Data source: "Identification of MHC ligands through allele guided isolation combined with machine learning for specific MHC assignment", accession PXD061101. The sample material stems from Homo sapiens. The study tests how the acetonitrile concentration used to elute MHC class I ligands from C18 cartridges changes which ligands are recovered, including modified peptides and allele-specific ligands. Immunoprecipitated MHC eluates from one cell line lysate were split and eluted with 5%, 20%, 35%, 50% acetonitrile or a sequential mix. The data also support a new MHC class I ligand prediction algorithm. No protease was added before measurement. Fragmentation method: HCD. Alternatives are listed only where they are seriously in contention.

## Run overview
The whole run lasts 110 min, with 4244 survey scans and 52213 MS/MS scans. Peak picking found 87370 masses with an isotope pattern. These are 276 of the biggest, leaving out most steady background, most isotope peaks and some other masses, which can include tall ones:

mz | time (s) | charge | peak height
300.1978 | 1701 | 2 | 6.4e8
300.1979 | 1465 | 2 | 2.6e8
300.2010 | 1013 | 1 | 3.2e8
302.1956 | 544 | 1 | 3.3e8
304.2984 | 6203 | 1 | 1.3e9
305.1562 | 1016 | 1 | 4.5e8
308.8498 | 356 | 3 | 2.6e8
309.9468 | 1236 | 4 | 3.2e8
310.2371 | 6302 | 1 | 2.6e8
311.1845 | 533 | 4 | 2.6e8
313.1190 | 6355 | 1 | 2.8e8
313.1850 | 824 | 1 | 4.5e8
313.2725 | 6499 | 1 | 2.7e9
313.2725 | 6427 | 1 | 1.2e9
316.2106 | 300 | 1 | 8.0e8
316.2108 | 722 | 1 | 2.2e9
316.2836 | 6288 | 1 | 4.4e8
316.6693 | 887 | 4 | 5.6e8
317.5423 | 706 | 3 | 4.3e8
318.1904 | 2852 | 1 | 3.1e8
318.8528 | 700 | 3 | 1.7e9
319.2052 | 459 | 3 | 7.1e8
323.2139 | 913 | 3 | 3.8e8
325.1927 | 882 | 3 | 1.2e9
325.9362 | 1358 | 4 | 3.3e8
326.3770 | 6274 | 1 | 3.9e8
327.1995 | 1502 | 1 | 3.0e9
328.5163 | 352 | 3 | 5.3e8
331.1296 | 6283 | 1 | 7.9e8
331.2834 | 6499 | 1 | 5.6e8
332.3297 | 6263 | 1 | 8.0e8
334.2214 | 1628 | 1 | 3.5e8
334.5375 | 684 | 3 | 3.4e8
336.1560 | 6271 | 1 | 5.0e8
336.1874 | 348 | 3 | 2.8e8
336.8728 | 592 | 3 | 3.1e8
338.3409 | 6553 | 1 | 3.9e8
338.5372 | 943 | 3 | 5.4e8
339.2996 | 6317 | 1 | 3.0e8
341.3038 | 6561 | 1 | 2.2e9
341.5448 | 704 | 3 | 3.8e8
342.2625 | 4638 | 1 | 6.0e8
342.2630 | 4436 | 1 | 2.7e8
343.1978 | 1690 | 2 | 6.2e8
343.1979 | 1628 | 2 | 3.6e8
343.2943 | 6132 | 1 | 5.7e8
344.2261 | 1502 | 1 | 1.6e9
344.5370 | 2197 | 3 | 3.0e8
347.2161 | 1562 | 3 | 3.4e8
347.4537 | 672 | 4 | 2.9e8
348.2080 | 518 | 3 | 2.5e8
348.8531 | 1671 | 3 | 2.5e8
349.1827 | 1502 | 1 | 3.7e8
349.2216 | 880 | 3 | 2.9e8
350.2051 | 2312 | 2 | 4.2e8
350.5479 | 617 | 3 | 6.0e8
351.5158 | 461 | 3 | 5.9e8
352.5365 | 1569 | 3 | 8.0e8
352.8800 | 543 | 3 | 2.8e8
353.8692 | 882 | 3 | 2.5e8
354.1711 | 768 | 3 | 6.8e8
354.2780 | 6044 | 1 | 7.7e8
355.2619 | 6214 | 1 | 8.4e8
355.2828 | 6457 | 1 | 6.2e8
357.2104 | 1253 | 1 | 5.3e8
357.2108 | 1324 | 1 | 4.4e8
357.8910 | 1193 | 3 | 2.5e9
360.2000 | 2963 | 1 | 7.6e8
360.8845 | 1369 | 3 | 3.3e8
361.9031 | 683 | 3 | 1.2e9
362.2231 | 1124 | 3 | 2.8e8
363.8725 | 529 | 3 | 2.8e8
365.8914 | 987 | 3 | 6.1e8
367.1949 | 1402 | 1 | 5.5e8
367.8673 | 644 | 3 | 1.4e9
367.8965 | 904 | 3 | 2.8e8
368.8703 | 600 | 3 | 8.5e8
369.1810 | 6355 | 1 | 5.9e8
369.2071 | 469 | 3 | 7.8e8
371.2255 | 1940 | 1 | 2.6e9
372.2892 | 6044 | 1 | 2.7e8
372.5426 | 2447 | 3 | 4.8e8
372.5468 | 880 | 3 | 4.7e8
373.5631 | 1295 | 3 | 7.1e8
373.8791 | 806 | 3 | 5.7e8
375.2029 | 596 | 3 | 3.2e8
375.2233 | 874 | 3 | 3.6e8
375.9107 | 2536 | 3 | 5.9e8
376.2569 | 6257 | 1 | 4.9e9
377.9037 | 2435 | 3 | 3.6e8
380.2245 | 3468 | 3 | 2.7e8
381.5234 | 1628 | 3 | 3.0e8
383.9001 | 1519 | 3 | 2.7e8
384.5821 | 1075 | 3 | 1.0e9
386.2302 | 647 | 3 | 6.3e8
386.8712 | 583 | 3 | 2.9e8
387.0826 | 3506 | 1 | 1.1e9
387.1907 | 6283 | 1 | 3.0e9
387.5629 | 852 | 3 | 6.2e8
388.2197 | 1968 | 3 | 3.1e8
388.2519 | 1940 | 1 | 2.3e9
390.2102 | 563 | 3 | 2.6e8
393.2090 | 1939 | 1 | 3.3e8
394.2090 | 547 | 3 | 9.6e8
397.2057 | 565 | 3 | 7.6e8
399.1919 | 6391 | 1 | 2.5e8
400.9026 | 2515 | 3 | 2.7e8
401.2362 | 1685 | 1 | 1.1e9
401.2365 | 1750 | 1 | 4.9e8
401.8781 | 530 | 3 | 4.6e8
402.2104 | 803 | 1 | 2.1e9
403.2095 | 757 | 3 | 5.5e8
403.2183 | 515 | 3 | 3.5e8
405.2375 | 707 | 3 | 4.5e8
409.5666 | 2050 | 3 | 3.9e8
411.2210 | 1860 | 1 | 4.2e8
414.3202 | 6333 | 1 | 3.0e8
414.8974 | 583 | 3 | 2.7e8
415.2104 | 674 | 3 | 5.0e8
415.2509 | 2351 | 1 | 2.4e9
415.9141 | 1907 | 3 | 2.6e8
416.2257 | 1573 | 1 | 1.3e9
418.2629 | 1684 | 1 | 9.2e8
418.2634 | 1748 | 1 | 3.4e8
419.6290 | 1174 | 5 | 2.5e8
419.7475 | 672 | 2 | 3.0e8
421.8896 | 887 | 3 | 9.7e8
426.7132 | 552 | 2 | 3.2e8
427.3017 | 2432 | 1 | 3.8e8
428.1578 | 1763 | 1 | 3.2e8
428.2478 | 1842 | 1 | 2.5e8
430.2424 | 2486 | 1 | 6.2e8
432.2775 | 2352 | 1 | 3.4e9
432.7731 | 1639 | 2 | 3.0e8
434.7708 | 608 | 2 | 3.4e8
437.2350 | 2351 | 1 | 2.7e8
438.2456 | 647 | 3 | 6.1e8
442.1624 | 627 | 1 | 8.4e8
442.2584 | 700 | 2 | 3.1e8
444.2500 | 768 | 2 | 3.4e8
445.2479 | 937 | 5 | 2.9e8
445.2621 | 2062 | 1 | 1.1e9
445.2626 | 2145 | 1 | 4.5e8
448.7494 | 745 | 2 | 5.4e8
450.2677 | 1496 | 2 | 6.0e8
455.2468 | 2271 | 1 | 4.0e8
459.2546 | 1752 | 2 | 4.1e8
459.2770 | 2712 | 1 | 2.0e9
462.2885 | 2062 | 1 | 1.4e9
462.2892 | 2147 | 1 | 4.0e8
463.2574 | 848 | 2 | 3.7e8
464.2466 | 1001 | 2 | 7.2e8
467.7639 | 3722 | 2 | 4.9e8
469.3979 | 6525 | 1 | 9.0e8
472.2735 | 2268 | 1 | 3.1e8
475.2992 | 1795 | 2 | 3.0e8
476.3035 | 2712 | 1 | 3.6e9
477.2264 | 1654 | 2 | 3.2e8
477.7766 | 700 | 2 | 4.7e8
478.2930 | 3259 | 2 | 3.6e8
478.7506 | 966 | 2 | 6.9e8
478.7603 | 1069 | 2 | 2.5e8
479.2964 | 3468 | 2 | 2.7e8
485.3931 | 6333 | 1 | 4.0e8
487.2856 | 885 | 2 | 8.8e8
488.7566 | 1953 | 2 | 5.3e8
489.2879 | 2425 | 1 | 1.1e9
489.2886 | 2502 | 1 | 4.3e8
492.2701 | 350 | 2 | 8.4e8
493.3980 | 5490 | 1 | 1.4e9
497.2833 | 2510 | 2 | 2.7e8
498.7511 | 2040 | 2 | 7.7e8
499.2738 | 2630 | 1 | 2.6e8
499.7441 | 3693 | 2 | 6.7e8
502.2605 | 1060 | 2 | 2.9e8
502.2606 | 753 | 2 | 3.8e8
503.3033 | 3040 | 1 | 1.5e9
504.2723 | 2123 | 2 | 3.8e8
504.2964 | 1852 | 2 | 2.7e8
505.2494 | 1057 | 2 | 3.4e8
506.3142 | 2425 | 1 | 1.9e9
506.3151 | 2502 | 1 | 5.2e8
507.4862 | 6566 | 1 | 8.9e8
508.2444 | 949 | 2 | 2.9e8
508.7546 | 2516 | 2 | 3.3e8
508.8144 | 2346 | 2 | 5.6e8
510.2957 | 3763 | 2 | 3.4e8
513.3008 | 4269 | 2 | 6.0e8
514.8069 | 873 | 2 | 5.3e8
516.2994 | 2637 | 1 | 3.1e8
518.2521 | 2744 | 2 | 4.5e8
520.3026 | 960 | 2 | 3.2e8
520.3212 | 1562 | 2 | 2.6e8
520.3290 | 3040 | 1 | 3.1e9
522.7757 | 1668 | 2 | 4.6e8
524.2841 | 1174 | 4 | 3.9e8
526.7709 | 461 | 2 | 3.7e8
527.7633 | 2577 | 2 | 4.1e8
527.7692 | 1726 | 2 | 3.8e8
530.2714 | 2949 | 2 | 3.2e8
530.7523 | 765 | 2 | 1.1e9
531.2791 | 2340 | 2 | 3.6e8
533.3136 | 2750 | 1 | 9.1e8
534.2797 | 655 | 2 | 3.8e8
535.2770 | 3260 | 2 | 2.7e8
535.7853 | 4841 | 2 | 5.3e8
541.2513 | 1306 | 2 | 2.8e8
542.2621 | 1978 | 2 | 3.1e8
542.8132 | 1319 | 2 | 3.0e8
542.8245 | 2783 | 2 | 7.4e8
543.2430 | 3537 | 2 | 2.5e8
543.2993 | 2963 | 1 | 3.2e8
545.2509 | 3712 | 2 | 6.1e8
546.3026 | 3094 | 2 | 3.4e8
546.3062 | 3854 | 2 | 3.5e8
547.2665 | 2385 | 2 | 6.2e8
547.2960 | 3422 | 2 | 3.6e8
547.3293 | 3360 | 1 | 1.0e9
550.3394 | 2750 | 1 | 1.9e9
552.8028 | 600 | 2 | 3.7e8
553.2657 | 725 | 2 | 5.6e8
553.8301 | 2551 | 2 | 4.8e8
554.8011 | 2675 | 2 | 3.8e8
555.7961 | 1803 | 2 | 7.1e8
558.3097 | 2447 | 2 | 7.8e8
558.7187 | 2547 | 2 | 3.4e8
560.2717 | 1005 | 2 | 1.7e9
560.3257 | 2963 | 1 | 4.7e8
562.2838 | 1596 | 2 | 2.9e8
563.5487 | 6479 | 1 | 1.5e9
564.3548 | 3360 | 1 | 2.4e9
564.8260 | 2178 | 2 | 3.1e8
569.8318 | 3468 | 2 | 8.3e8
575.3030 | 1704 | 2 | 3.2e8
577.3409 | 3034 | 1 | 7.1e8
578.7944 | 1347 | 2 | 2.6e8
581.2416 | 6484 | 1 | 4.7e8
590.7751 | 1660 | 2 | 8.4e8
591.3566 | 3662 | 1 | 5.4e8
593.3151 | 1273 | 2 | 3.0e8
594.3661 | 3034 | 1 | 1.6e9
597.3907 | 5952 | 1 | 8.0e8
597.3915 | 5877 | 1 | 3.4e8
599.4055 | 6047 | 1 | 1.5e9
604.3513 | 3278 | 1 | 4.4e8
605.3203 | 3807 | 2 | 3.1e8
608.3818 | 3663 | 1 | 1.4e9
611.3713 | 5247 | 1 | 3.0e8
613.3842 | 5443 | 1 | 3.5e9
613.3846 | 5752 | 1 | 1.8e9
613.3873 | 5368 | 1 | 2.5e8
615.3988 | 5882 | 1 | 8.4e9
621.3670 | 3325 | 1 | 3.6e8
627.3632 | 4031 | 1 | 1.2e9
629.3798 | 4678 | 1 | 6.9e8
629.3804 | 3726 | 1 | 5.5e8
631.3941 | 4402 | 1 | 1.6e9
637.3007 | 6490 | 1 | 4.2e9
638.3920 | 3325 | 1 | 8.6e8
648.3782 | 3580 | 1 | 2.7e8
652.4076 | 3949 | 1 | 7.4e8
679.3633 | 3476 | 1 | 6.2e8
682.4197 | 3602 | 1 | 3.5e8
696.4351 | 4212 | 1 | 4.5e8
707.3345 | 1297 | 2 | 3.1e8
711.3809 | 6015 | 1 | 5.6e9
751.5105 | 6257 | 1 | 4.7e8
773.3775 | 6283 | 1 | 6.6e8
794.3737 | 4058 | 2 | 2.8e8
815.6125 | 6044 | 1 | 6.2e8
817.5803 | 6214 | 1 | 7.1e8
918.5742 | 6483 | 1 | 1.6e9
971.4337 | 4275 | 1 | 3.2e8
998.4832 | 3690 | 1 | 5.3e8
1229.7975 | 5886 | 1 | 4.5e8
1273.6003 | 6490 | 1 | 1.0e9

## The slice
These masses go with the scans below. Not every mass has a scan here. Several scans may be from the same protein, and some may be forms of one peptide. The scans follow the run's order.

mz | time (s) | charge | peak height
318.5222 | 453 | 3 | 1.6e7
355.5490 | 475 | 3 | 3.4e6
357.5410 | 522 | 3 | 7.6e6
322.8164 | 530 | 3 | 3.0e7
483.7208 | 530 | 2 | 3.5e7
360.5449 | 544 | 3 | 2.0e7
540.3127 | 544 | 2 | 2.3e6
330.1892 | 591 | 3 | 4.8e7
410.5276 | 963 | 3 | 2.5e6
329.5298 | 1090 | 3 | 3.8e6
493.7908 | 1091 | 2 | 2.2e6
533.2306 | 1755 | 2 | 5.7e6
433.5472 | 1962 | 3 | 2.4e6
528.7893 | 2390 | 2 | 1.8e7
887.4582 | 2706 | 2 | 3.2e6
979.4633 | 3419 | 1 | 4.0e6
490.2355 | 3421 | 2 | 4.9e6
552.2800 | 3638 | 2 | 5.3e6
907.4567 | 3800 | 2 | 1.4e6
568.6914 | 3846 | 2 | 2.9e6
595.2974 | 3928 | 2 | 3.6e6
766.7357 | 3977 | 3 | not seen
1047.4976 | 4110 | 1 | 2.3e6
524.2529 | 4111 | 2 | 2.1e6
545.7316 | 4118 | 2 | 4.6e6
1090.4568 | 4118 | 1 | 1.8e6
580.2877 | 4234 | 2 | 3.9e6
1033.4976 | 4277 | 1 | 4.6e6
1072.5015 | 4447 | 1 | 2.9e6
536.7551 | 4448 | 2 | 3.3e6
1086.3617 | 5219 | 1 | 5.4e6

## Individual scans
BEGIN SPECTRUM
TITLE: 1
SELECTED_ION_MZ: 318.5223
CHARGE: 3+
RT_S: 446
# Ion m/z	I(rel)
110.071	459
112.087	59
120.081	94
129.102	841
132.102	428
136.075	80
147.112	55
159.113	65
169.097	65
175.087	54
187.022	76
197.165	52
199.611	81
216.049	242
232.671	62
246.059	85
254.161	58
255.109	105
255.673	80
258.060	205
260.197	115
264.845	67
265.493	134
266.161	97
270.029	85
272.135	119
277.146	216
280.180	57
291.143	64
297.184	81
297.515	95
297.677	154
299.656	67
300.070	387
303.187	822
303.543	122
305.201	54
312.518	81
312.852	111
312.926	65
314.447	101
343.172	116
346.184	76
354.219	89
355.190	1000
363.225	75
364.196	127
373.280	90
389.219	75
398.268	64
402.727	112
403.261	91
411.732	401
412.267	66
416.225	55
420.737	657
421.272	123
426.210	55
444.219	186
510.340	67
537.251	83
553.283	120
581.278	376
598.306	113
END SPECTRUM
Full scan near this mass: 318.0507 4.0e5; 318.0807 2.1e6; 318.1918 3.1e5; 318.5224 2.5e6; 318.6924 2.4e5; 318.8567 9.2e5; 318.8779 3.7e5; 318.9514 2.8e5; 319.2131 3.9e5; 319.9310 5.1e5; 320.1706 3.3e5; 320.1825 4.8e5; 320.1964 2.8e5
What it could be: {"DRATHKLL": "very high"}
Protein: Zinc finger protein Rlf (RLF, Q13129)
Assigned peaks: 110.071 (H immonium); 112.087 (R-NH3 immonium); 132.102 (y1); 255.109 (b2-NH3); 255.673 (y4²⁺); 272.135 (b2); 280.180 (y7³⁺); 291.143 (b5²⁺); 312.518 (p-H2O³⁺); 343.172 (b3); 346.184 (b6-H2O²⁺); 355.190 (b6²⁺); 373.280 (y3); 402.727 (b7-H2O²⁺); 411.732 (b7²⁺); 416.225 (a4); 426.210 (b4-H2O); 444.219 (b4); 510.340 (y4); 553.283 (a5); 581.278 (b5)

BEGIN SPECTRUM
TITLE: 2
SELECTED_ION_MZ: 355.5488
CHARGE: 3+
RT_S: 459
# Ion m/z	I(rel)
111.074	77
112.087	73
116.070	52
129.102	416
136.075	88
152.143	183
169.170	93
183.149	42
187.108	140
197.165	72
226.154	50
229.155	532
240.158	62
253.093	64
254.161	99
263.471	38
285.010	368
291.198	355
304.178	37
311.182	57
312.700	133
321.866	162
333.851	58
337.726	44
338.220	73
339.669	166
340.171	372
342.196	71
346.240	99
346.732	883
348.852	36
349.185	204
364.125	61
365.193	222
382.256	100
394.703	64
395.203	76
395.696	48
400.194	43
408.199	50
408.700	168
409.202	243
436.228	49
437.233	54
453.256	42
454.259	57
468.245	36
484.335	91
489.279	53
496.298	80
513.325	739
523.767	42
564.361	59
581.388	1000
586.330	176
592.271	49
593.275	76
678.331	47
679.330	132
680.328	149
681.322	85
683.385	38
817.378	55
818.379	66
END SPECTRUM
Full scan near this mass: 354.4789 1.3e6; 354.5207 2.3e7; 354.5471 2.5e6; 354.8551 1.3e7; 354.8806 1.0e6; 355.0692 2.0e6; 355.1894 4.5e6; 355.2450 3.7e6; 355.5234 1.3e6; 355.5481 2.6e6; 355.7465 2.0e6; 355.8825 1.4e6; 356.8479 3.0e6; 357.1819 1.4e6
What it could be: {"RPKPPNVRT": "high"}
Protein: Cilia- and flagella-associated protein 97 (CFAP97, Q9P2B7)
Assigned peaks: 112.087 (R-NH3 immonium); 240.158 (b4²⁺); 254.161 (b2); 342.196 (y6²⁺); 382.256 (b3); 489.279 (y4); 586.330 (y5); 683.385 (y6)

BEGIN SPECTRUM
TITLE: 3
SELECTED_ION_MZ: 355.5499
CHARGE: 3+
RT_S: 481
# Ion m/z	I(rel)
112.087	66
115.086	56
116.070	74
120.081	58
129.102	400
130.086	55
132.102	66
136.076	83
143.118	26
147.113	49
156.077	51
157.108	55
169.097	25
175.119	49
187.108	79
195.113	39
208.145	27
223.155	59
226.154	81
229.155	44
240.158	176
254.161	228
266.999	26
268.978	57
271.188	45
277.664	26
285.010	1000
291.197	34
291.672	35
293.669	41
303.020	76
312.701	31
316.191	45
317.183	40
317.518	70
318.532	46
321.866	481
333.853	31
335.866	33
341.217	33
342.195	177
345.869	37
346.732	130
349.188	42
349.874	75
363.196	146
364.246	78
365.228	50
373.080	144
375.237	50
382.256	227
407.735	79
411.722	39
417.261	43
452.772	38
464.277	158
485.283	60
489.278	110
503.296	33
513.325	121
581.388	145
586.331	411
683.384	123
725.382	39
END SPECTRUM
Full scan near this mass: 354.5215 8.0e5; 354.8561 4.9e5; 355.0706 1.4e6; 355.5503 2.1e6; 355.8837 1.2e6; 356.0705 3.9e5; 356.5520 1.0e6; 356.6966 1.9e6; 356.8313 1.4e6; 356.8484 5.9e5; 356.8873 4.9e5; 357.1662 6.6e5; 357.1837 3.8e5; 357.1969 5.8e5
Same precursor as scan 2 and at about the same time. Recurring here: scan 2's b2, b3, b4²⁺, y4, y5, y6 and y6²⁺.
What it could be: {"RPKPPNVRT": "very high"}
Protein: Cilia- and flagella-associated protein 97 (CFAP97, Q9P2B7)
Assigned peaks: 112.087 (R-NH3 immonium); 240.158 (b4²⁺); 254.161 (b2); 293.669 (y5²⁺); 342.195 (y6²⁺); 349.874 (p-NH3³⁺); 364.246 (b3-H2O); 365.228 (b3-NH3); 375.237 (y3); 382.256 (b3); 489.278 (y4); 586.331 (y5); 683.384 (y6)

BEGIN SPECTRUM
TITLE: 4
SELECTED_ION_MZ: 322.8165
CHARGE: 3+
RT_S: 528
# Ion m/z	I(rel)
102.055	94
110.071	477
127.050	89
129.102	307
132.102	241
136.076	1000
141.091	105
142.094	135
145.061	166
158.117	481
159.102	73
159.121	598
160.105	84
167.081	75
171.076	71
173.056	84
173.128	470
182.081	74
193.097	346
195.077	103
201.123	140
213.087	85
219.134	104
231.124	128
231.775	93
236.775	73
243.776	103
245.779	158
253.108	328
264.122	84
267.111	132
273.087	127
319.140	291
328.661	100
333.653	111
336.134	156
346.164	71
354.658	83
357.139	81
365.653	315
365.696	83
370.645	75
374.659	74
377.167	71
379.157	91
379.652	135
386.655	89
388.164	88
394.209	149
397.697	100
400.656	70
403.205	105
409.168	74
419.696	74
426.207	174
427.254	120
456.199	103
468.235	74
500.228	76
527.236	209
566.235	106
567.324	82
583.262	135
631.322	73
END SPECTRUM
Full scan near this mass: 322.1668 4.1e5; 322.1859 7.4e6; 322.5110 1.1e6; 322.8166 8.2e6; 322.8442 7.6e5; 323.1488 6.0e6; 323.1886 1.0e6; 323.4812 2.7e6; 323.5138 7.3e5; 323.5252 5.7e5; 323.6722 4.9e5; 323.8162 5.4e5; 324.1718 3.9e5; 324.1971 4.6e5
What it could be: {"DGYKHM(ox)SL": "very high"}
Protein: Alpha-galactosidase A (GLA, P06280)
Assigned peaks: 110.071 (H immonium); 132.102 (y1); 136.076 (Y immonium); 145.061 (a2); 173.056 (b2); 201.123 (y2-H2O); 219.134 (y2); 365.653 (b6-H2O²⁺); 365.696 (y6-CH4SO²⁺); 374.659 (b6²⁺); 394.209 (y7-CH4SO²⁺); 397.697 (y6²⁺); 409.168 (b7-H2O²⁺); 426.207 (y7²⁺); 500.228 (internal-KHM(ox)S); 567.324 (y5-CH4SO); 583.262 (b5-H2O); 631.322 (y5)

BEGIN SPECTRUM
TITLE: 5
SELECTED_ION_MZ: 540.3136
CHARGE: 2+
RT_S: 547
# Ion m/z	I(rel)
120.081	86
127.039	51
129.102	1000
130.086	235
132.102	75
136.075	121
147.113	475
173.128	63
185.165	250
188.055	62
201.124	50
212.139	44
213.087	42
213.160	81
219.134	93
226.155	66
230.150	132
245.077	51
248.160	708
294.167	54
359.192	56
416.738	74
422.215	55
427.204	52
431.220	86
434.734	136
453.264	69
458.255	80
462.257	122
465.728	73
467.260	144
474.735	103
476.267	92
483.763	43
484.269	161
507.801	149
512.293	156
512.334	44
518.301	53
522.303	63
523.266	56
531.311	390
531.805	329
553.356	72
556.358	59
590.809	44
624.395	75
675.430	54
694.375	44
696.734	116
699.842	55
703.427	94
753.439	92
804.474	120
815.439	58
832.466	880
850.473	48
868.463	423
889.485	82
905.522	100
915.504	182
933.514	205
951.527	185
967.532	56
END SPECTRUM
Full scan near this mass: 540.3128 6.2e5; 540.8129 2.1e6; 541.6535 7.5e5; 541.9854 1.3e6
What it could be: {"KTRGIFETK": "very high"}
Protein: Hexokinase-2 (HK2, P52789) (or a close relative)
Assigned peaks: 120.081 (F immonium); 129.102 (y1-H2O); 130.086 (y1-NH3); 147.113 (y1); 212.139 (b2-H2O); 230.150 (b2); 248.160 (y2); 359.192 (y3-H2O); 416.738 (b7²⁺); 458.255 (b8-H2O²⁺); 467.260 (b8²⁺); 476.267 (y8²⁺); 531.311 (p-H2O²⁺); 531.805 (p-NH3²⁺); 556.358 (b5); 675.430 (a6); 694.375 (y6); 703.427 (b6); 804.474 (a7); 815.439 (b7-NH3); 832.466 (b7); 850.473 (y7); 905.522 (a8); 915.504 (b8-H2O); 933.514 (b8); 951.527 (y8)

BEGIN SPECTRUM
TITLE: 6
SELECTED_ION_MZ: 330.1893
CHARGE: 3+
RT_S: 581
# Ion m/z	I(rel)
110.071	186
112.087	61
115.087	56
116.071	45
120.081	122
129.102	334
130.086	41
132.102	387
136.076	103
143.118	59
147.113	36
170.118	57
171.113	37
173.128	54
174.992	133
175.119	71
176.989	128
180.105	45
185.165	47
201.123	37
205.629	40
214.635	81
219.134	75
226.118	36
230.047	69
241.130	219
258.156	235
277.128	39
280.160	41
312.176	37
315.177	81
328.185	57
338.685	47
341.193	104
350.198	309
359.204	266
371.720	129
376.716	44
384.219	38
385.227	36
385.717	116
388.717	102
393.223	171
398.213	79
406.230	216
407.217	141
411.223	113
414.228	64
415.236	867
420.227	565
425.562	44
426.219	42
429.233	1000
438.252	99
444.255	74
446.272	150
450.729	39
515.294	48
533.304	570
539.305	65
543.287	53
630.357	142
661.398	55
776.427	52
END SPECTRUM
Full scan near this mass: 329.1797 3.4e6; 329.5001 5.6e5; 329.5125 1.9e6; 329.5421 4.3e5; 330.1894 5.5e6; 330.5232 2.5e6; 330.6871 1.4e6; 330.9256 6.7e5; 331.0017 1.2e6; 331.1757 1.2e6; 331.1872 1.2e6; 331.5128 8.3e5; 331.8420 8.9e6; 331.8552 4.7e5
What it could be: {"TRTPSRASL": "very high"}
Protein: Uncharacterized protein DKFZp434B061 (Q9UF83)
Assigned peaks: 112.087 (R-NH3 immonium); 132.102 (y1); 180.105 (b3²⁺); 201.123 (y2-H2O); 214.635 (y4-H2O²⁺); 219.134 (y2); 241.130 (b2-NH3); 258.156 (b2); 315.177 (internal-SRA); 341.193 (b3-H2O); 350.198 (b6²⁺); 359.204 (b3); 376.716 (b7-H2O²⁺); 385.717 (b7²⁺); 420.227 (b8-H2O²⁺); 429.233 (b8²⁺); 444.255 (y8²⁺); 446.272 (y4); 515.294 (y5-H2O); 533.304 (y5); 543.287 (b5); 630.357 (y6)

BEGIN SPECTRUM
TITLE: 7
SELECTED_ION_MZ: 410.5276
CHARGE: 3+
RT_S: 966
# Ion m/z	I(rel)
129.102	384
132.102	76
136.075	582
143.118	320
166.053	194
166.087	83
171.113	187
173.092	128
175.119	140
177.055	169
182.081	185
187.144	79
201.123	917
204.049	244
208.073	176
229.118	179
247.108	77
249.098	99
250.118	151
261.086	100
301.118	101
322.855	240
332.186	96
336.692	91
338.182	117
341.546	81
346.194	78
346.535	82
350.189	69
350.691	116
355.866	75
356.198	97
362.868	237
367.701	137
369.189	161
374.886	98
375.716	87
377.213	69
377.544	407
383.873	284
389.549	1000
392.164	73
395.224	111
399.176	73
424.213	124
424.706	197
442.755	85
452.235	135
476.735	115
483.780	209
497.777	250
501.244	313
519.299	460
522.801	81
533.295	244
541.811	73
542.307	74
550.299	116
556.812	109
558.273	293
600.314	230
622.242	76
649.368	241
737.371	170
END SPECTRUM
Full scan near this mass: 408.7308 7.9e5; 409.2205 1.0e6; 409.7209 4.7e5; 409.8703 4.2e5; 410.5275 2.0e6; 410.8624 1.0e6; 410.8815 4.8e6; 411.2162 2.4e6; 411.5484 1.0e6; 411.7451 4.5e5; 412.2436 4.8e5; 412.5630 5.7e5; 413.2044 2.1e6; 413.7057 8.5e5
What it could be: {"NYSQHVYYR": "very high"}
Protein: Zinc finger protein Rlf (RLF, Q13129)
Assigned peaks: 136.075 (Y immonium); 175.119 (y1); 250.118 (a2); 261.086 (b2-NH3); 338.182 (y2); 369.189 (y5²⁺); 424.706 (y6-NH3²⁺); 476.735 (y7²⁺); 501.244 (y3); 600.314 (y4); 737.371 (y5)

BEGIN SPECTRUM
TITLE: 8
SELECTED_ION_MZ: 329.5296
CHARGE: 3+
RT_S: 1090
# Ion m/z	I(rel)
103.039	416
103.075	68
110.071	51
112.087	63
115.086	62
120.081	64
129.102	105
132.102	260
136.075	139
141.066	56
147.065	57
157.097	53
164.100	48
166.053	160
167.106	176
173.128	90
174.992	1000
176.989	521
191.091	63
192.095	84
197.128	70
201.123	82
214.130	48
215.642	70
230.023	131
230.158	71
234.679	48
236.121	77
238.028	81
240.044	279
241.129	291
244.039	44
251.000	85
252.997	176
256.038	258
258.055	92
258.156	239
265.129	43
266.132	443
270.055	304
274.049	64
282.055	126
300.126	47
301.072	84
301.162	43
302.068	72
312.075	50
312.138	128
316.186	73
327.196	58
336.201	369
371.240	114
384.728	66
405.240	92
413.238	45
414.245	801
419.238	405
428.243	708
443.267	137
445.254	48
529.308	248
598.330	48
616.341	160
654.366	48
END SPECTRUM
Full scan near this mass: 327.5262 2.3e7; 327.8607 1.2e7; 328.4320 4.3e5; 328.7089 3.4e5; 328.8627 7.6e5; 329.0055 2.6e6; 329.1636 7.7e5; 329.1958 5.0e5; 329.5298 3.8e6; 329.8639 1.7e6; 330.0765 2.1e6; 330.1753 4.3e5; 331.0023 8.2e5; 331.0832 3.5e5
What it could be: {"RTLSPRGSL": "very high"}
Protein: Cardiac-enriched FHL2-interacting protein (CEFIP, Q711Q0)
Assigned peaks: 112.087 (R-NH3 immonium); 132.102 (y1); 201.123 (y2-H2O); 230.158 (a2); 241.129 (b2-NH3); 258.156 (b2); 301.162 (internal-RGS); 371.240 (b3); 384.728 (b7²⁺); 414.245 (y4-H2O); 419.238 (b8-H2O²⁺); 428.243 (b8²⁺); 529.308 (y5); 598.330 (y6-H2O); 616.341 (y6)

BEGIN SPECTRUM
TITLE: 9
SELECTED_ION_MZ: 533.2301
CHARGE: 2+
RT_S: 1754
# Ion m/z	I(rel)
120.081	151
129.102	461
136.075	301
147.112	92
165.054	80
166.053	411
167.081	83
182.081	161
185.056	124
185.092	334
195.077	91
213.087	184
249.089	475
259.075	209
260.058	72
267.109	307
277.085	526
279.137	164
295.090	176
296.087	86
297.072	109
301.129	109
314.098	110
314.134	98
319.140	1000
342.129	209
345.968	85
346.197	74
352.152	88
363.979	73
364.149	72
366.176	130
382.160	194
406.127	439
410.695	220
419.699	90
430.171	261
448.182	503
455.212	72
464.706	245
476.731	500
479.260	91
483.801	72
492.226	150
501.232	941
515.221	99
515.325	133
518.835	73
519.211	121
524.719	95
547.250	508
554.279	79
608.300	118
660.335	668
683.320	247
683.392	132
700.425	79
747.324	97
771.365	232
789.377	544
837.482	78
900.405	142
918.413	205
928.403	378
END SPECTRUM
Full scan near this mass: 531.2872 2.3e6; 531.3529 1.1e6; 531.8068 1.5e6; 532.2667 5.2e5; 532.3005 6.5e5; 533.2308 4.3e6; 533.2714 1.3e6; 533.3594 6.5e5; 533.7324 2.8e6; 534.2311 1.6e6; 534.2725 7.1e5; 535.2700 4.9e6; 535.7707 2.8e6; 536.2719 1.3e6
What it could be: {"M(ox)EELVEHY": "very high"}
Protein: SH2/SH3 adapter protein NCK1 (NCK1, P16333)
Assigned peaks: 136.075 (Y immonium); 182.081 (y1); 213.087 (b2-CH4SO); 249.089 (a2); 259.075 (b2-H2O); 267.109 (internal-EH); 277.085 (b2); 301.129 (y2-H2O); 319.140 (y2); 342.129 (b3-CH4SO); 366.176 (internal-VEH); 406.127 (b3); 430.171 (y3-H2O); 448.182 (y3); 455.212 (b4-CH4SO); 479.260 (internal-LVEH); 501.232 (p-CH4SO²⁺); 519.211 (b4); 524.719 (p-NH3²⁺); 547.250 (y4); 554.279 (b5-CH4SO); 660.335 (y5); 683.320 (b6-CH4SO); 747.324 (b6); 771.365 (y6-H2O); 789.377 (y6); 900.405 (y7-H2O); 918.413 (y7)

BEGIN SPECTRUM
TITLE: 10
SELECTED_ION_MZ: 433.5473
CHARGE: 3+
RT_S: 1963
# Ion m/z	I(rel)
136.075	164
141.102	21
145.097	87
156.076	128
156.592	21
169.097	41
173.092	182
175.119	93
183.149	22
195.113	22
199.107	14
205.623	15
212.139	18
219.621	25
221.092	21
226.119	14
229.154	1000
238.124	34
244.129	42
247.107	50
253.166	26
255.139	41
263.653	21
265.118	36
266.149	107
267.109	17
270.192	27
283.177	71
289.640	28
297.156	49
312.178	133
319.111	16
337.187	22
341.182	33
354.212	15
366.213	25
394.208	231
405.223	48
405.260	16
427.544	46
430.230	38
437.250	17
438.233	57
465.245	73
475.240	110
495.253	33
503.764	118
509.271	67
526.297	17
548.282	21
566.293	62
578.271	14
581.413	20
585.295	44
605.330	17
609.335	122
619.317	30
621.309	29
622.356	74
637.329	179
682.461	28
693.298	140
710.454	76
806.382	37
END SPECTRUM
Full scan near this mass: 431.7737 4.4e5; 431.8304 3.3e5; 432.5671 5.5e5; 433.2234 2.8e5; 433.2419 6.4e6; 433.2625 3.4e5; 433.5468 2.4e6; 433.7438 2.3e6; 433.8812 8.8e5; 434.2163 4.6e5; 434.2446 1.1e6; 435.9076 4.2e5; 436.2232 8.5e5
What it could be: {"EYFRDLYHR": "very high"}
Protein: Ubiquitin carboxyl-terminal hydrolase 7 (USP7, Q93009)
Assigned peaks: 136.075 (Y immonium); 156.592 (y2²⁺); 175.119 (y1); 238.124 (y3²⁺); 265.118 (a2); 289.640 (b4-H2O²⁺); 312.178 (y2); 427.544 (p-H2O³⁺); 430.230 (y6²⁺); 475.240 (y3); 495.253 (y7-NH3²⁺); 503.764 (y7²⁺); 548.282 (internal-RDLY); 578.271 (b4-H2O); 585.295 (y8²⁺); 693.298 (b5-H2O); 806.382 (b6-H2O)

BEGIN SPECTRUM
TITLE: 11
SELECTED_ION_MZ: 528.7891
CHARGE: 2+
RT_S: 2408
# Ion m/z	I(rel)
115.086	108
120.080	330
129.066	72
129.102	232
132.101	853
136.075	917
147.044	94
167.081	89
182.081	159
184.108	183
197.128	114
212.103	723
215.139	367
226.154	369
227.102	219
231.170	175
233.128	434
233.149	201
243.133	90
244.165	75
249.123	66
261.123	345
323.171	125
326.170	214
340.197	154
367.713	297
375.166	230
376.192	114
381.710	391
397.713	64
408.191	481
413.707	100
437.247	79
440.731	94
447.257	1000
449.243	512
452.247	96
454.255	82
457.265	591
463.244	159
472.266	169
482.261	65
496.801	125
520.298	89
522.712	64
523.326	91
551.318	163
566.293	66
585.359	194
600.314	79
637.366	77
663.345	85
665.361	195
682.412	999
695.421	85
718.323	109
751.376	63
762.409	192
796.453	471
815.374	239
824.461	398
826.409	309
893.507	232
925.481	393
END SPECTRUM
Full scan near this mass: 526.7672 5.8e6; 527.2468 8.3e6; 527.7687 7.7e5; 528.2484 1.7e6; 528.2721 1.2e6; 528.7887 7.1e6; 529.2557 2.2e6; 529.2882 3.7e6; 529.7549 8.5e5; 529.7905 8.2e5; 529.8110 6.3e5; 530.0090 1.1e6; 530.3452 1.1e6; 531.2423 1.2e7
What it could be: {"YPNPKPEVL": "very high"}
Protein: Kinetochore protein Nuf2 (NUF2, Q9BZD4)
Assigned peaks: 132.101 (y1); 136.075 (Y immonium); 184.108 (internal-PN-CO); 212.103 (internal-PN); 226.154 (internal-PK); 227.102 (internal-PE); 231.170 (y2); 233.128 (a2); 261.123 (b2); 326.170 (internal-PEV); 340.197 (internal-NPK); 375.166 (b3); 413.707 (b7²⁺); 437.247 (internal-PNPK); 447.257 (y8²⁺); 452.247 (internal-PKPE); 457.265 (y4); 463.244 (b8²⁺); 551.318 (internal-PKPEV); 585.359 (y5); 600.314 (b5); 663.345 (internal-PNPKPE); 682.412 (y6); 796.453 (y7); 826.409 (b7); 893.507 (y8); 925.481 (b8)

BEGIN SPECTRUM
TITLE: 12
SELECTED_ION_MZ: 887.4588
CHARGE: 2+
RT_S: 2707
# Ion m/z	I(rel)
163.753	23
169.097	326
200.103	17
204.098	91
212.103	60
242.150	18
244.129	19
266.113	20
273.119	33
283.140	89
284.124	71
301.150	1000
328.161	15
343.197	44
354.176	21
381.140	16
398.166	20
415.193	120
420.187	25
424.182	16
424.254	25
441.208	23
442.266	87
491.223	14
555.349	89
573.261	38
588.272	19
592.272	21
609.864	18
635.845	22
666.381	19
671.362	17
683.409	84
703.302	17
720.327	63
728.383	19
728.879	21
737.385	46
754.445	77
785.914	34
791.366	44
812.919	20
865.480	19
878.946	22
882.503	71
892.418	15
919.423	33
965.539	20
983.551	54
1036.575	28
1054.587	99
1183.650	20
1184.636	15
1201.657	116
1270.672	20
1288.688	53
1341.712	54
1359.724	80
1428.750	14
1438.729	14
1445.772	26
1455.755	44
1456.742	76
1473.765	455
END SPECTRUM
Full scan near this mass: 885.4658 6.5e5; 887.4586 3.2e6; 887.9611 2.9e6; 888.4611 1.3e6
What it could be: {"VDKVIQAQTAFSANPAN": "very high"}
Protein: Syntenin-1 (SDCBP, O00560)
Assigned peaks: 169.097 (internal-PA); 200.103 (internal-QA); 204.098 (y2); 212.103 (internal-NP); 242.150 (internal-IQ); 244.129 (internal-DK); 273.119 (internal-SAN); 283.140 (y3-H2O); 284.124 (y3-NH3); 301.150 (y3); 328.161 (internal-QAQ); 343.197 (b3); 354.176 (internal-ANPA); 398.166 (y4-NH3); 415.193 (y4); 420.187 (internal-FSAN); 424.254 (b4-H2O); 442.266 (b4); 555.349 (b5); 573.261 (y6); 635.845 (b12-H2O²⁺); 666.381 (b6-NH3); 671.362 (b13-H2O²⁺); 683.409 (b6); 703.302 (y7-NH3); 720.327 (y7); 728.383 (b14-H2O²⁺); 728.879 (b14-NH3²⁺); 737.385 (b14²⁺); 754.445 (b7); 785.914 (b15²⁺); 791.366 (y8); 812.919 (b16-NH3²⁺); 865.480 (b8-NH3); 878.946 (p-NH3²⁺); 882.503 (b8); 892.418 (y9); 965.539 (b9-H2O); 983.551 (b9); 1036.575 (b10-H2O); 1054.587 (b10); 1183.650 (b11-H2O); 1184.636 (b11-NH3); 1201.657 (b11); 1270.672 (b12-H2O); 1288.688 (b12); 1341.712 (b13-H2O); 1359.724 (b13); 1445.772 (a14); 1455.755 (b14-H2O); 1456.742 (b14-NH3); 1473.765 (b14)

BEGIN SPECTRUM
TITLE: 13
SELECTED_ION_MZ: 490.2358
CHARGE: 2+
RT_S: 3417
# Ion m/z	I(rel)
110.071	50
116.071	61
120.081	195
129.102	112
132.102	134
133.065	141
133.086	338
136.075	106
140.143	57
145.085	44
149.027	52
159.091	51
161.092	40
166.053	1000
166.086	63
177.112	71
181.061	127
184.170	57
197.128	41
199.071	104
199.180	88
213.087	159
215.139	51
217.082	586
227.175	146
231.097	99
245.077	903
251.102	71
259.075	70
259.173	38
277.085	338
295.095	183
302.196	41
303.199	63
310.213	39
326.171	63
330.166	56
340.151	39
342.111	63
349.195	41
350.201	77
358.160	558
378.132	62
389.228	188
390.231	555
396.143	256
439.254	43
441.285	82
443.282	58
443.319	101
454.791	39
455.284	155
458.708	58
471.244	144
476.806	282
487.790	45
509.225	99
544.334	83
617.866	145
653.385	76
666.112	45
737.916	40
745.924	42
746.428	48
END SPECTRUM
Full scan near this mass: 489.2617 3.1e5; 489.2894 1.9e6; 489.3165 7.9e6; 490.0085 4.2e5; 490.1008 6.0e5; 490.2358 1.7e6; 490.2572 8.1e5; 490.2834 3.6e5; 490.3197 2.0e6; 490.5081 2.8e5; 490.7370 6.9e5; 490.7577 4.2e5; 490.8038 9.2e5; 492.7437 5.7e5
What it could be: {"DELLLTEM(ox)": "very high"}
Protein: Exosome RNA helicase MTR4 (MTREX, P42285)
Assigned peaks: 166.053 (y1); 197.128 (internal-LT-H2O); 199.180 (internal-LL-CO); 215.139 (internal-LT); 217.082 (a2); 227.175 (internal-LL); 231.097 (y2-CH4SO); 245.077 (b2); 277.085 (y2-H2O); 295.095 (y2); 330.166 (a3); 340.151 (b3-H2O); 358.160 (b3); 378.132 (y3-H2O); 396.143 (y3); 471.244 (b4); 509.225 (y4)

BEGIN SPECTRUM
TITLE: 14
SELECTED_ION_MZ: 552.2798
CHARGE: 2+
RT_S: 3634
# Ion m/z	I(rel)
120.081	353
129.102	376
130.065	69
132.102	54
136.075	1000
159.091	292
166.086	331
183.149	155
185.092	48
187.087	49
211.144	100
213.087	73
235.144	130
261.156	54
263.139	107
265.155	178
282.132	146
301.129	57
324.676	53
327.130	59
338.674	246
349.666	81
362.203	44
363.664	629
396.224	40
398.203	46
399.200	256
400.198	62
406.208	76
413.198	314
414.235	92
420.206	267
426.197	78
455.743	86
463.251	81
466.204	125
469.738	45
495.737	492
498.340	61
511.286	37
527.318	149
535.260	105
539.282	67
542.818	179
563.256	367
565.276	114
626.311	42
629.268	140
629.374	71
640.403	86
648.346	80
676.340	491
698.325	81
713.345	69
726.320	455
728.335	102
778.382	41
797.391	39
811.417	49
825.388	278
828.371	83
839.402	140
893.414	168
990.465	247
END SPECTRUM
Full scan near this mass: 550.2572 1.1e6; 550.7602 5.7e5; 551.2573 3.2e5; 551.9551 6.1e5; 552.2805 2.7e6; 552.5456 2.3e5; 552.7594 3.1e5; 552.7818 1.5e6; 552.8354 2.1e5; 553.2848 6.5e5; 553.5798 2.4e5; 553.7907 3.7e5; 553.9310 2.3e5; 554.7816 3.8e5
What it could be: {"LPDNVHYVF": "very high"}
Protein: Exosome RNA helicase MTR4 (MTREX, P42285)
Assigned peaks: 120.081 (F immonium); 136.075 (Y immonium); 166.086 (y1); 183.149 (a2); 185.092 (internal-PD-CO); 211.144 (b2); 213.087 (internal-PD); 235.144 (internal-YV-CO); 263.139 (internal-YV); 265.155 (y2); 301.129 (internal-HY); 327.130 (internal-PDN); 338.674 (b6²⁺); 400.198 (internal-VHY); 420.206 (b7²⁺); 426.197 (internal-PDNV); 466.204 (internal-DNVH); 469.738 (b8²⁺); 495.737 (y8²⁺); 511.286 (a5); 539.282 (b5); 563.256 (internal-PDNVH); 565.276 (y4); 648.346 (a6); 676.340 (b6); 726.320 (internal-PDNVHY); 778.382 (y6); 839.402 (b7); 893.414 (y7); 990.465 (y8)

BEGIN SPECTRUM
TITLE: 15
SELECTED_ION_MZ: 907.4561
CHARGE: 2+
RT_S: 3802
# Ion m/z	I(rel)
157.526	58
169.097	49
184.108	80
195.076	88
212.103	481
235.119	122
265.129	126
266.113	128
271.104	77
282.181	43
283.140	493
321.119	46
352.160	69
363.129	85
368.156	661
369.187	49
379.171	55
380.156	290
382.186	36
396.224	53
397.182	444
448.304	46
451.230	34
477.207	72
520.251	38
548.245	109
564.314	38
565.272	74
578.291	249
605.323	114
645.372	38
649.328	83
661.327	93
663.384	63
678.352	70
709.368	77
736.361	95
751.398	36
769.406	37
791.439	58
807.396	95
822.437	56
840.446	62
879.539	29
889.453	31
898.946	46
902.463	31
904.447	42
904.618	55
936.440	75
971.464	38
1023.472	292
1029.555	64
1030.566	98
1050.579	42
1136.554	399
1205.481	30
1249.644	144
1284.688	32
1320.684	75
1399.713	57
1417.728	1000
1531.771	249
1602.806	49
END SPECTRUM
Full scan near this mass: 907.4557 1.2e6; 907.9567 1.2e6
What it could be: {"NPANPAILSEASAPIPHD": "very high"}
Protein: Syntenin-1 (SDCBP, O00560)
Assigned peaks: 169.097 (internal-PA); 184.108 (a2); 195.076 (b2-NH3); 212.103 (b2); 235.119 (internal-PH); 265.129 (b3-H2O); 266.113 (b3-NH3); 271.104 (y2); 282.181 (internal-PAI); 283.140 (b3); 368.156 (y3); 369.187 (a4); 379.171 (b4-H2O); 380.156 (b4-NH3); 396.224 (internal-NPAI); 397.182 (b4); 451.230 (internal-PANPA); 477.207 (b5-NH3); 548.245 (b6-NH3); 564.314 (internal-PANPAI); 565.272 (b6); 578.291 (y5); 649.328 (y6); 661.327 (b7-NH3); 678.352 (b7); 709.368 (y14²⁺); 736.361 (y7); 791.439 (b8); 807.396 (y8); 898.946 (p-NH3²⁺); 936.440 (y9); 1023.472 (y10); 1136.554 (y11); 1249.644 (y12); 1320.684 (y13); 1399.713 (y14-H2O); 1417.728 (y14); 1531.771 (y15); 1602.806 (y16)

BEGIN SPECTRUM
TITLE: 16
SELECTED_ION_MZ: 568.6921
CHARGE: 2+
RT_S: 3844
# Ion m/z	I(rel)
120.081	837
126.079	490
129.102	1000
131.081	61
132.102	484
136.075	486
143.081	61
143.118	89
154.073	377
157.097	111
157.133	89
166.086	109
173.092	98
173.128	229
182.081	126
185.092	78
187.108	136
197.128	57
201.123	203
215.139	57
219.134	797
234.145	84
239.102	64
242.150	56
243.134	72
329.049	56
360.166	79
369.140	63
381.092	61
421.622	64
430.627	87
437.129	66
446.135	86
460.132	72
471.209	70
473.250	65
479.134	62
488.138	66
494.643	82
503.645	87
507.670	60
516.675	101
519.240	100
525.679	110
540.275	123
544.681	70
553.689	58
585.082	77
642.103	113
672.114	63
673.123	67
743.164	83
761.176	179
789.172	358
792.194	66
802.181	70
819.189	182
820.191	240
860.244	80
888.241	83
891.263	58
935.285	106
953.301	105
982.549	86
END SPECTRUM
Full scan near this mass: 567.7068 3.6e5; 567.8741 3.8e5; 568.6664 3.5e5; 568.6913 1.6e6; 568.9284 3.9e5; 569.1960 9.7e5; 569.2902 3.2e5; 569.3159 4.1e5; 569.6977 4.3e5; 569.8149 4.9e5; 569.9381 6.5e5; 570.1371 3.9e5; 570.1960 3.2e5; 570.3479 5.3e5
What it could be: unassigned

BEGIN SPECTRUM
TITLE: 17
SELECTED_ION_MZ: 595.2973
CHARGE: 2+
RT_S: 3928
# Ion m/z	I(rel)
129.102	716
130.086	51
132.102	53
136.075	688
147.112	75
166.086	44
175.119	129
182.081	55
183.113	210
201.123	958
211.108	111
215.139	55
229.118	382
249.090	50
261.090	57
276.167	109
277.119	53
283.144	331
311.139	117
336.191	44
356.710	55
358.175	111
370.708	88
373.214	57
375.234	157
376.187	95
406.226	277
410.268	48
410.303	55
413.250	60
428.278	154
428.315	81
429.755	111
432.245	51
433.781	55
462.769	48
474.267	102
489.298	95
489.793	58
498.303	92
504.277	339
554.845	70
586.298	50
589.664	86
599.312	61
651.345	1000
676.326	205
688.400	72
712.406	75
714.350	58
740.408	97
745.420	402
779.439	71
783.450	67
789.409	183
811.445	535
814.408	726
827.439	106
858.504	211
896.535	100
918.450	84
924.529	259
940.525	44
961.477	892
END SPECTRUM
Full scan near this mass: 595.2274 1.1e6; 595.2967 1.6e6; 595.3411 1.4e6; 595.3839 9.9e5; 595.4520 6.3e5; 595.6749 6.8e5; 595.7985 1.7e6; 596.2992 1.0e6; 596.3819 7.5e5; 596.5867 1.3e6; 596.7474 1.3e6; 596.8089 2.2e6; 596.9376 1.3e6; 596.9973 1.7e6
What it could be: {"EVFYFEVTR": "very high"}
Protein: Ras GTPase-activating protein 3 (RASA3, Q14644)
Assigned peaks: 136.075 (Y immonium); 175.119 (y1); 201.123 (a2); 211.108 (b2-H2O); 229.118 (b2); 276.167 (y2); 277.119 (internal-FE); 283.144 (internal-FY-CO); 311.139 (internal-FY); 358.175 (b3-H2O); 375.234 (y3); 376.187 (b3); 504.277 (y4); 586.298 (p-H2O²⁺); 651.345 (y5); 814.408 (y6); 961.477 (y7)

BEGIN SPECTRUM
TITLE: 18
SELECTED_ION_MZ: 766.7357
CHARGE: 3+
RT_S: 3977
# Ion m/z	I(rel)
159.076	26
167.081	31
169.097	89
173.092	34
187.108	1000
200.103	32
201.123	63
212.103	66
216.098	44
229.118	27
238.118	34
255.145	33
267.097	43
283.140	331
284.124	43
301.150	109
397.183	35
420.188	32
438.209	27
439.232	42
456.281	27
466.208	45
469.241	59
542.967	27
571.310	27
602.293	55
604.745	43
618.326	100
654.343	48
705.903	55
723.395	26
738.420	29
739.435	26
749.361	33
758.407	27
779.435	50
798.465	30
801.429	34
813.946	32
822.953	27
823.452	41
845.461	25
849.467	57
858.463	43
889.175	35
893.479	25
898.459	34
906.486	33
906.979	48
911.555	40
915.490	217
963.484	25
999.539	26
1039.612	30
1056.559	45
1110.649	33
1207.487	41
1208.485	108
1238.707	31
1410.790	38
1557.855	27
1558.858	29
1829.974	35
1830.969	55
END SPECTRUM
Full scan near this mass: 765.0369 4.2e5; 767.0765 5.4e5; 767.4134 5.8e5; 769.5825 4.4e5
What it could be: {"DLKVDKVIQAQTAFSANPANPA": "high"}
Protein: Syntenin-1 (SDCBP, O00560)
Assigned peaks: 159.076 (internal-SA); 169.097 (y2-H2O); 173.092 (internal-TA); 187.108 (y2); 200.103 (internal-QA); 201.123 (a2); 212.103 (internal-NP); 229.118 (b2); 283.140 (y3-H2O); 284.124 (y3-NH3); 301.150 (y3); 397.183 (internal-NPAN); 420.188 (internal-FSAN); 456.281 (b4); 469.241 (y5); 571.310 (b5); 705.903 (b13²⁺); 779.435 (b14²⁺); 798.465 (b7); 813.946 (b15-H2O²⁺); 822.953 (b15²⁺); 823.452 (b15²⁺ isotope); 849.467 (b16-H2O²⁺); 858.463 (b16²⁺); 906.486 (b17-H2O²⁺); 906.979 (b17-NH3²⁺); 911.555 (b8); 915.490 (b17²⁺); 999.539 (b19²⁺); 1039.612 (b9); 1056.559 (b20²⁺); 1110.649 (b10); 1238.707 (b11); 1410.790 (b13); 1557.855 (b14); 1558.858 (b14 isotope); 1829.974 (b17); 1830.969 (b17 isotope)

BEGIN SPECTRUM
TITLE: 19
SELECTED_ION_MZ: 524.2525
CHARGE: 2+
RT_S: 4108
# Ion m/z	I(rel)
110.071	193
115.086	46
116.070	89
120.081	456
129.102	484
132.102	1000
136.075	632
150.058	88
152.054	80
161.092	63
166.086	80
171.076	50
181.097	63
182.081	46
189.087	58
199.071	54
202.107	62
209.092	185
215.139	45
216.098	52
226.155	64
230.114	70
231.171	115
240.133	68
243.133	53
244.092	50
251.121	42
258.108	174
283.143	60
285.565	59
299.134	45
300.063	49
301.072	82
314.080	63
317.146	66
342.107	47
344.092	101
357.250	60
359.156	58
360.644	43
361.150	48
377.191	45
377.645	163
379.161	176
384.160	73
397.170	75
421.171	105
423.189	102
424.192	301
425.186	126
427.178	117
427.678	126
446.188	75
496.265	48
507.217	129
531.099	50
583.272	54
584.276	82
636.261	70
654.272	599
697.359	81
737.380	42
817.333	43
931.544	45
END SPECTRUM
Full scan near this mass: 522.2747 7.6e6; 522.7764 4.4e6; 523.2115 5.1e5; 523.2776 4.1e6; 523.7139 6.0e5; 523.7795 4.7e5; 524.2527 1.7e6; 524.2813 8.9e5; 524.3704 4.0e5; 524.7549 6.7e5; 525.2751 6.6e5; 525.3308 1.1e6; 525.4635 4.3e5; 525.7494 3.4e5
What it could be: {"(pyro)-QPSTQEYVL": "very high"}
Protein: SLAM family member 7 (SLAMF7, Q9NQ25)
Assigned peaks: 132.102 (y1); 136.075 (Y immonium); 181.097 (a2); 209.092 (b2); 231.171 (y2); 299.134 (internal-STQ-H2O); 317.146 (internal-STQ); 359.156 (internal-TQE); 379.161 (b4-H2O); 397.170 (b4); 421.171 (internal-QEY); 446.188 (internal-STQE); 507.217 (b5-H2O); 636.261 (b6-H2O); 654.272 (b6); 817.333 (b7)

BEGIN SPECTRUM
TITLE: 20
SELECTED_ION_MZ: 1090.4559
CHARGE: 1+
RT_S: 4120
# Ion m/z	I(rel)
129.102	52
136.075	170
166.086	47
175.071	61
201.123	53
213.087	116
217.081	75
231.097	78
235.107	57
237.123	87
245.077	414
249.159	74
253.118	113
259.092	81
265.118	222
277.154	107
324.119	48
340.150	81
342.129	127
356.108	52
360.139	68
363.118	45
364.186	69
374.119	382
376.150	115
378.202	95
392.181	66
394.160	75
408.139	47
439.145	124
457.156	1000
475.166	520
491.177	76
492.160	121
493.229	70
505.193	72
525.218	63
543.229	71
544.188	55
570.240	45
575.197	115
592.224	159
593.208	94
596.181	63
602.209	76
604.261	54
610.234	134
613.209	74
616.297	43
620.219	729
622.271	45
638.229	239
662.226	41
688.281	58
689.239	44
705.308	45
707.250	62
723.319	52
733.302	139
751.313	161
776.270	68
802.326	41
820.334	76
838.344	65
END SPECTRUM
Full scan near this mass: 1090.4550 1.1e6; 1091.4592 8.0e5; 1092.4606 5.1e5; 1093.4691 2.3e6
What it could be: {"DEETYLSSF": "very high"}
Protein: Exosome RNA helicase MTR4 (MTREX, P42285)
Assigned peaks: 136.075 (Y immonium); 166.086 (y1); 175.071 (internal-SS); 201.123 (internal-LS); 213.087 (internal-ET-H2O); 217.081 (a2); 231.097 (internal-ET); 235.107 (y2-H2O); 237.123 (internal-TY-CO); 245.077 (b2); 249.159 (internal-YL-CO); 253.118 (y2); 259.092 (internal-EE); 265.118 (internal-TY); 277.154 (internal-YL); 340.150 (y3); 342.129 (internal-EET-H2O); 360.139 (internal-EET); 364.186 (internal-YLS); 374.119 (b3); 376.150 (internal-ETY-H2O); 378.202 (internal-TYL); 394.160 (internal-ETY); 457.156 (b4-H2O); 475.166 (b4); 610.234 (a5); 616.297 (y5); 620.219 (b5-H2O); 638.229 (b5); 723.319 (a6); 733.302 (b6-H2O); 751.313 (b6); 820.334 (b7-H2O); 838.344 (b7)

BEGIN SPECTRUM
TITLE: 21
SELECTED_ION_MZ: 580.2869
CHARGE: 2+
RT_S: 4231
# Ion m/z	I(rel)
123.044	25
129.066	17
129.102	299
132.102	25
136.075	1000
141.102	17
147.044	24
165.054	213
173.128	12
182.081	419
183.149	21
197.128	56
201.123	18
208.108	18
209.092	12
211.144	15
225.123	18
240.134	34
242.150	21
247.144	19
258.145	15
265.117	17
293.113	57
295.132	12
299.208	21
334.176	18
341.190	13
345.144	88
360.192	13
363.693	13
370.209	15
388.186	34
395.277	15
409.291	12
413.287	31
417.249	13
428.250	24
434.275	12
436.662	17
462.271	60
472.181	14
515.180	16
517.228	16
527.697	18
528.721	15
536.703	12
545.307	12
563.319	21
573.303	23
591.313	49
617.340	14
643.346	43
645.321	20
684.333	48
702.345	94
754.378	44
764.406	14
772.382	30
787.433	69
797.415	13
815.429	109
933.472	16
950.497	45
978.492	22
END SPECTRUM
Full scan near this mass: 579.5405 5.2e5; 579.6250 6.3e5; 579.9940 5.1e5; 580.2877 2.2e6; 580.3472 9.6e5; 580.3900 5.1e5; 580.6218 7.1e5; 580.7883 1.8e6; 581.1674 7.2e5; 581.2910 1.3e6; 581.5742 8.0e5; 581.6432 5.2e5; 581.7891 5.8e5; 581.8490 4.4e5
What it could be: {"(pyro)-QLYEKGLYY": "very high"}
Protein: WD repeat-containing protein 19 (WDR19, Q8NEZ3)
Assigned peaks: 136.075 (Y immonium); 182.081 (y1); 197.128 (a2); 225.123 (b2); 240.134 (internal-EK-H2O); 258.145 (internal-EK); 265.117 (internal-YE-CO); 293.113 (internal-YE); 299.208 (internal-KGL); 334.176 (internal-GLY); 345.144 (y2); 360.192 (a3); 388.186 (b3); 428.250 (internal-EKGL); 462.271 (internal-KGLY); 517.228 (b4); 643.346 (y5); 645.321 (b5); 684.333 (b6-H2O); 702.345 (b6); 754.378 (y6-H2O); 772.382 (y6); 787.433 (a7); 797.415 (b7-H2O); 815.429 (b7); 950.497 (a8); 978.492 (b8)

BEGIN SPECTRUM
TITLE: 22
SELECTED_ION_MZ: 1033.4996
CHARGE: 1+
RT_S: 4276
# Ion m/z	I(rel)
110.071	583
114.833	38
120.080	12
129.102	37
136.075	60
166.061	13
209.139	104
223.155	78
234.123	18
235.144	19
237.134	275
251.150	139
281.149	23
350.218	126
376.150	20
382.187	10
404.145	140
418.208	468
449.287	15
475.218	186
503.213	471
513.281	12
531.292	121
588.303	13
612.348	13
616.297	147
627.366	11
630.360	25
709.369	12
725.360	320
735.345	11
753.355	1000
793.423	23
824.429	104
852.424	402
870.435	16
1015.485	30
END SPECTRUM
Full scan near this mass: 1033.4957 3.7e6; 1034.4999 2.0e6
What it could be: {"(pyro)-QEYVLHVY": "very high"}
Protein: SLAM family member 7 (SLAMF7, Q9NQ25)
Assigned peaks: 110.071 (H immonium); 136.075 (Y immonium); 209.139 (internal-HV-CO); 223.155 (internal-LH-CO); 237.134 (internal-HV); 251.150 (internal-LH); 281.149 (y2); 350.218 (internal-VLH); 376.150 (a3); 404.145 (b3); 418.208 (y3); 449.287 (internal-VLHV); 475.218 (a4); 503.213 (b4); 513.281 (y4-H2O); 531.292 (y4); 588.303 (a5); 616.297 (b5); 630.360 (y5); 725.360 (a6); 735.345 (b6-H2O); 753.355 (b6); 793.423 (y6); 824.429 (a7); 852.424 (b7); 1015.485 (p-H2O)

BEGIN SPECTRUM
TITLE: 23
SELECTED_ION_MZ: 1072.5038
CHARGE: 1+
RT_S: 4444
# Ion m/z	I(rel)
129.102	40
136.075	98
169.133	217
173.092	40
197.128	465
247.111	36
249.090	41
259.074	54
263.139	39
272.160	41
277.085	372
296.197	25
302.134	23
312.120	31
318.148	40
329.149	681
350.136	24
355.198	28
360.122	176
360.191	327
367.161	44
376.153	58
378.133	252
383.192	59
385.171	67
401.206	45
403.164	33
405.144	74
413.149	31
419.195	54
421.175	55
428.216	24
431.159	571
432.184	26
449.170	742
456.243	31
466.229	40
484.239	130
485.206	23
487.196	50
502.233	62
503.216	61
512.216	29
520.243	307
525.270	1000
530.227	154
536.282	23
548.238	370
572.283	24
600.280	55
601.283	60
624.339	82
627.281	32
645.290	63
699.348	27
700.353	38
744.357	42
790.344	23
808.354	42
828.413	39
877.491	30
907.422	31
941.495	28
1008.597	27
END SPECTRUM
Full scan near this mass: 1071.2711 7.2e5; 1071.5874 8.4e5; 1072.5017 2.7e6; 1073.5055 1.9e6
What it could be: {"M(ox)ETAVPVYF": "very high"}
Protein: BOS complex subunit NCLN (NCLN, Q969V3)
Assigned peaks: 136.075 (Y immonium); 169.133 (internal-VP-CO); 173.092 (internal-TA); 197.128 (internal-VP); 249.090 (a2); 263.139 (internal-VY); 272.160 (internal-TAV); 277.085 (b2); 296.197 (internal-VPV); 302.134 (internal-ETA); 329.149 (y2); 350.136 (a3); 360.191 (internal-PVY); 378.133 (b3); 385.171 (b4-CH4SO); 421.175 (a4); 428.216 (y3); 431.159 (b4-H2O); 449.170 (b4); 484.239 (b5-CH4SO); 520.243 (a5); 525.270 (y4); 530.227 (b5-H2O); 548.238 (b5); 624.339 (y5); 627.281 (b6-H2O); 645.290 (b6); 744.357 (b7); 907.422 (b8)

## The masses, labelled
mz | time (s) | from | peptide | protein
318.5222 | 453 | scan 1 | DRATHKLL | RLF
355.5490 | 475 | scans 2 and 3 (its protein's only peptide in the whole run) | RPKPPNVRT | CFAP97 (rests on one peptide)
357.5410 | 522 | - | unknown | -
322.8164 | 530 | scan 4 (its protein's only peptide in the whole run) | DGYKHM(ox)SL | GLA (rests on one peptide)
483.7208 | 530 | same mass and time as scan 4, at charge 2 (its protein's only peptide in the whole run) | DGYKHM(ox)SL | GLA (rests on one peptide)
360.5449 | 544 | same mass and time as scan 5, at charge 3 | KTRGIFETK | HK2 (or a close relative)
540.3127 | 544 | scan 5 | KTRGIFETK | HK2 (or a close relative)
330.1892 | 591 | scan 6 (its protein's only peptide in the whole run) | TRTPSRASL | Uncharacterized protein DKFZp434B061 (Q9UF83) (rests on one peptide)
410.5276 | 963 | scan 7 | NYSQHVYYR | RLF
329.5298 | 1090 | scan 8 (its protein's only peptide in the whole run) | RTLSPRGSL | CEFIP (rests on one peptide)
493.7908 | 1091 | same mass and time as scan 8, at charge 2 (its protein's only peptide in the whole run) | RTLSPRGSL | CEFIP (rests on one peptide)
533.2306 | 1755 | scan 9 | M(ox)EELVEHY | NCK1
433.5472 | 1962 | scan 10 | EYFRDLYHR | USP7
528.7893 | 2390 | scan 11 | YPNPKPEVL | NUF2
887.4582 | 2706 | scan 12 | VDKVIQAQTAFSANPAN | SDCBP
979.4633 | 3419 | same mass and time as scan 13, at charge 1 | DELLLTEM(ox) | MTREX
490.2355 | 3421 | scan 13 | DELLLTEM(ox) | MTREX
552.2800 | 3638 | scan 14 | LPDNVHYVF | MTREX
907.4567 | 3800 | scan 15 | NPANPAILSEASAPIPHD | SDCBP
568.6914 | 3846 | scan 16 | unknown | -
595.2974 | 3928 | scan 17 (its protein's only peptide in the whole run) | EVFYFEVTR | RASA3 (rests on one peptide)
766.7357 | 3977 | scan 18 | DLKVDKVIQAQTAFSANPANPA | SDCBP
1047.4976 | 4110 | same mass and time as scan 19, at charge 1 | (pyro)-QPSTQEYVL | SLAMF7
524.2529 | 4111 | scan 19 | (pyro)-QPSTQEYVL | SLAMF7
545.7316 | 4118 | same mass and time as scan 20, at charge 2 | DEETYLSSF | MTREX
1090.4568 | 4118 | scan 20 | DEETYLSSF | MTREX
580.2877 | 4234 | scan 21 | (pyro)-QLYEKGLYY | WDR19
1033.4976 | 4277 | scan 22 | (pyro)-QEYVLHVY | SLAMF7
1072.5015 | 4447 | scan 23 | M(ox)ETAVPVYF | NCLN
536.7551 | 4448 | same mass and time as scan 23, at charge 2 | M(ox)ETAVPVYF | NCLN
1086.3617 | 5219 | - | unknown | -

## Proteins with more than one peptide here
- Scans 1 and 7: 2 peptides of Zinc finger protein Rlf (RLF, Q13129). These scans cover residues 1200-1207 and 1460-1468 of its 1914 residues.
- Scans 12, 15 and 18: 3 peptides of Syntenin-1 (SDCBP, O00560). These scans cover residues 9-42 of its 298 residues.
- Scans 13, 14 and 20: 3 peptides of Exosome RNA helicase MTR4 (MTREX, P42285). These scans cover residues 273-281, 884-891 and 954-962 of its 1042 residues.
- Scans 19 and 22: 2 peptides of SLAM family member 7 (SLAMF7, Q9NQ25). These scans cover residues 114-125 of its 335 residues.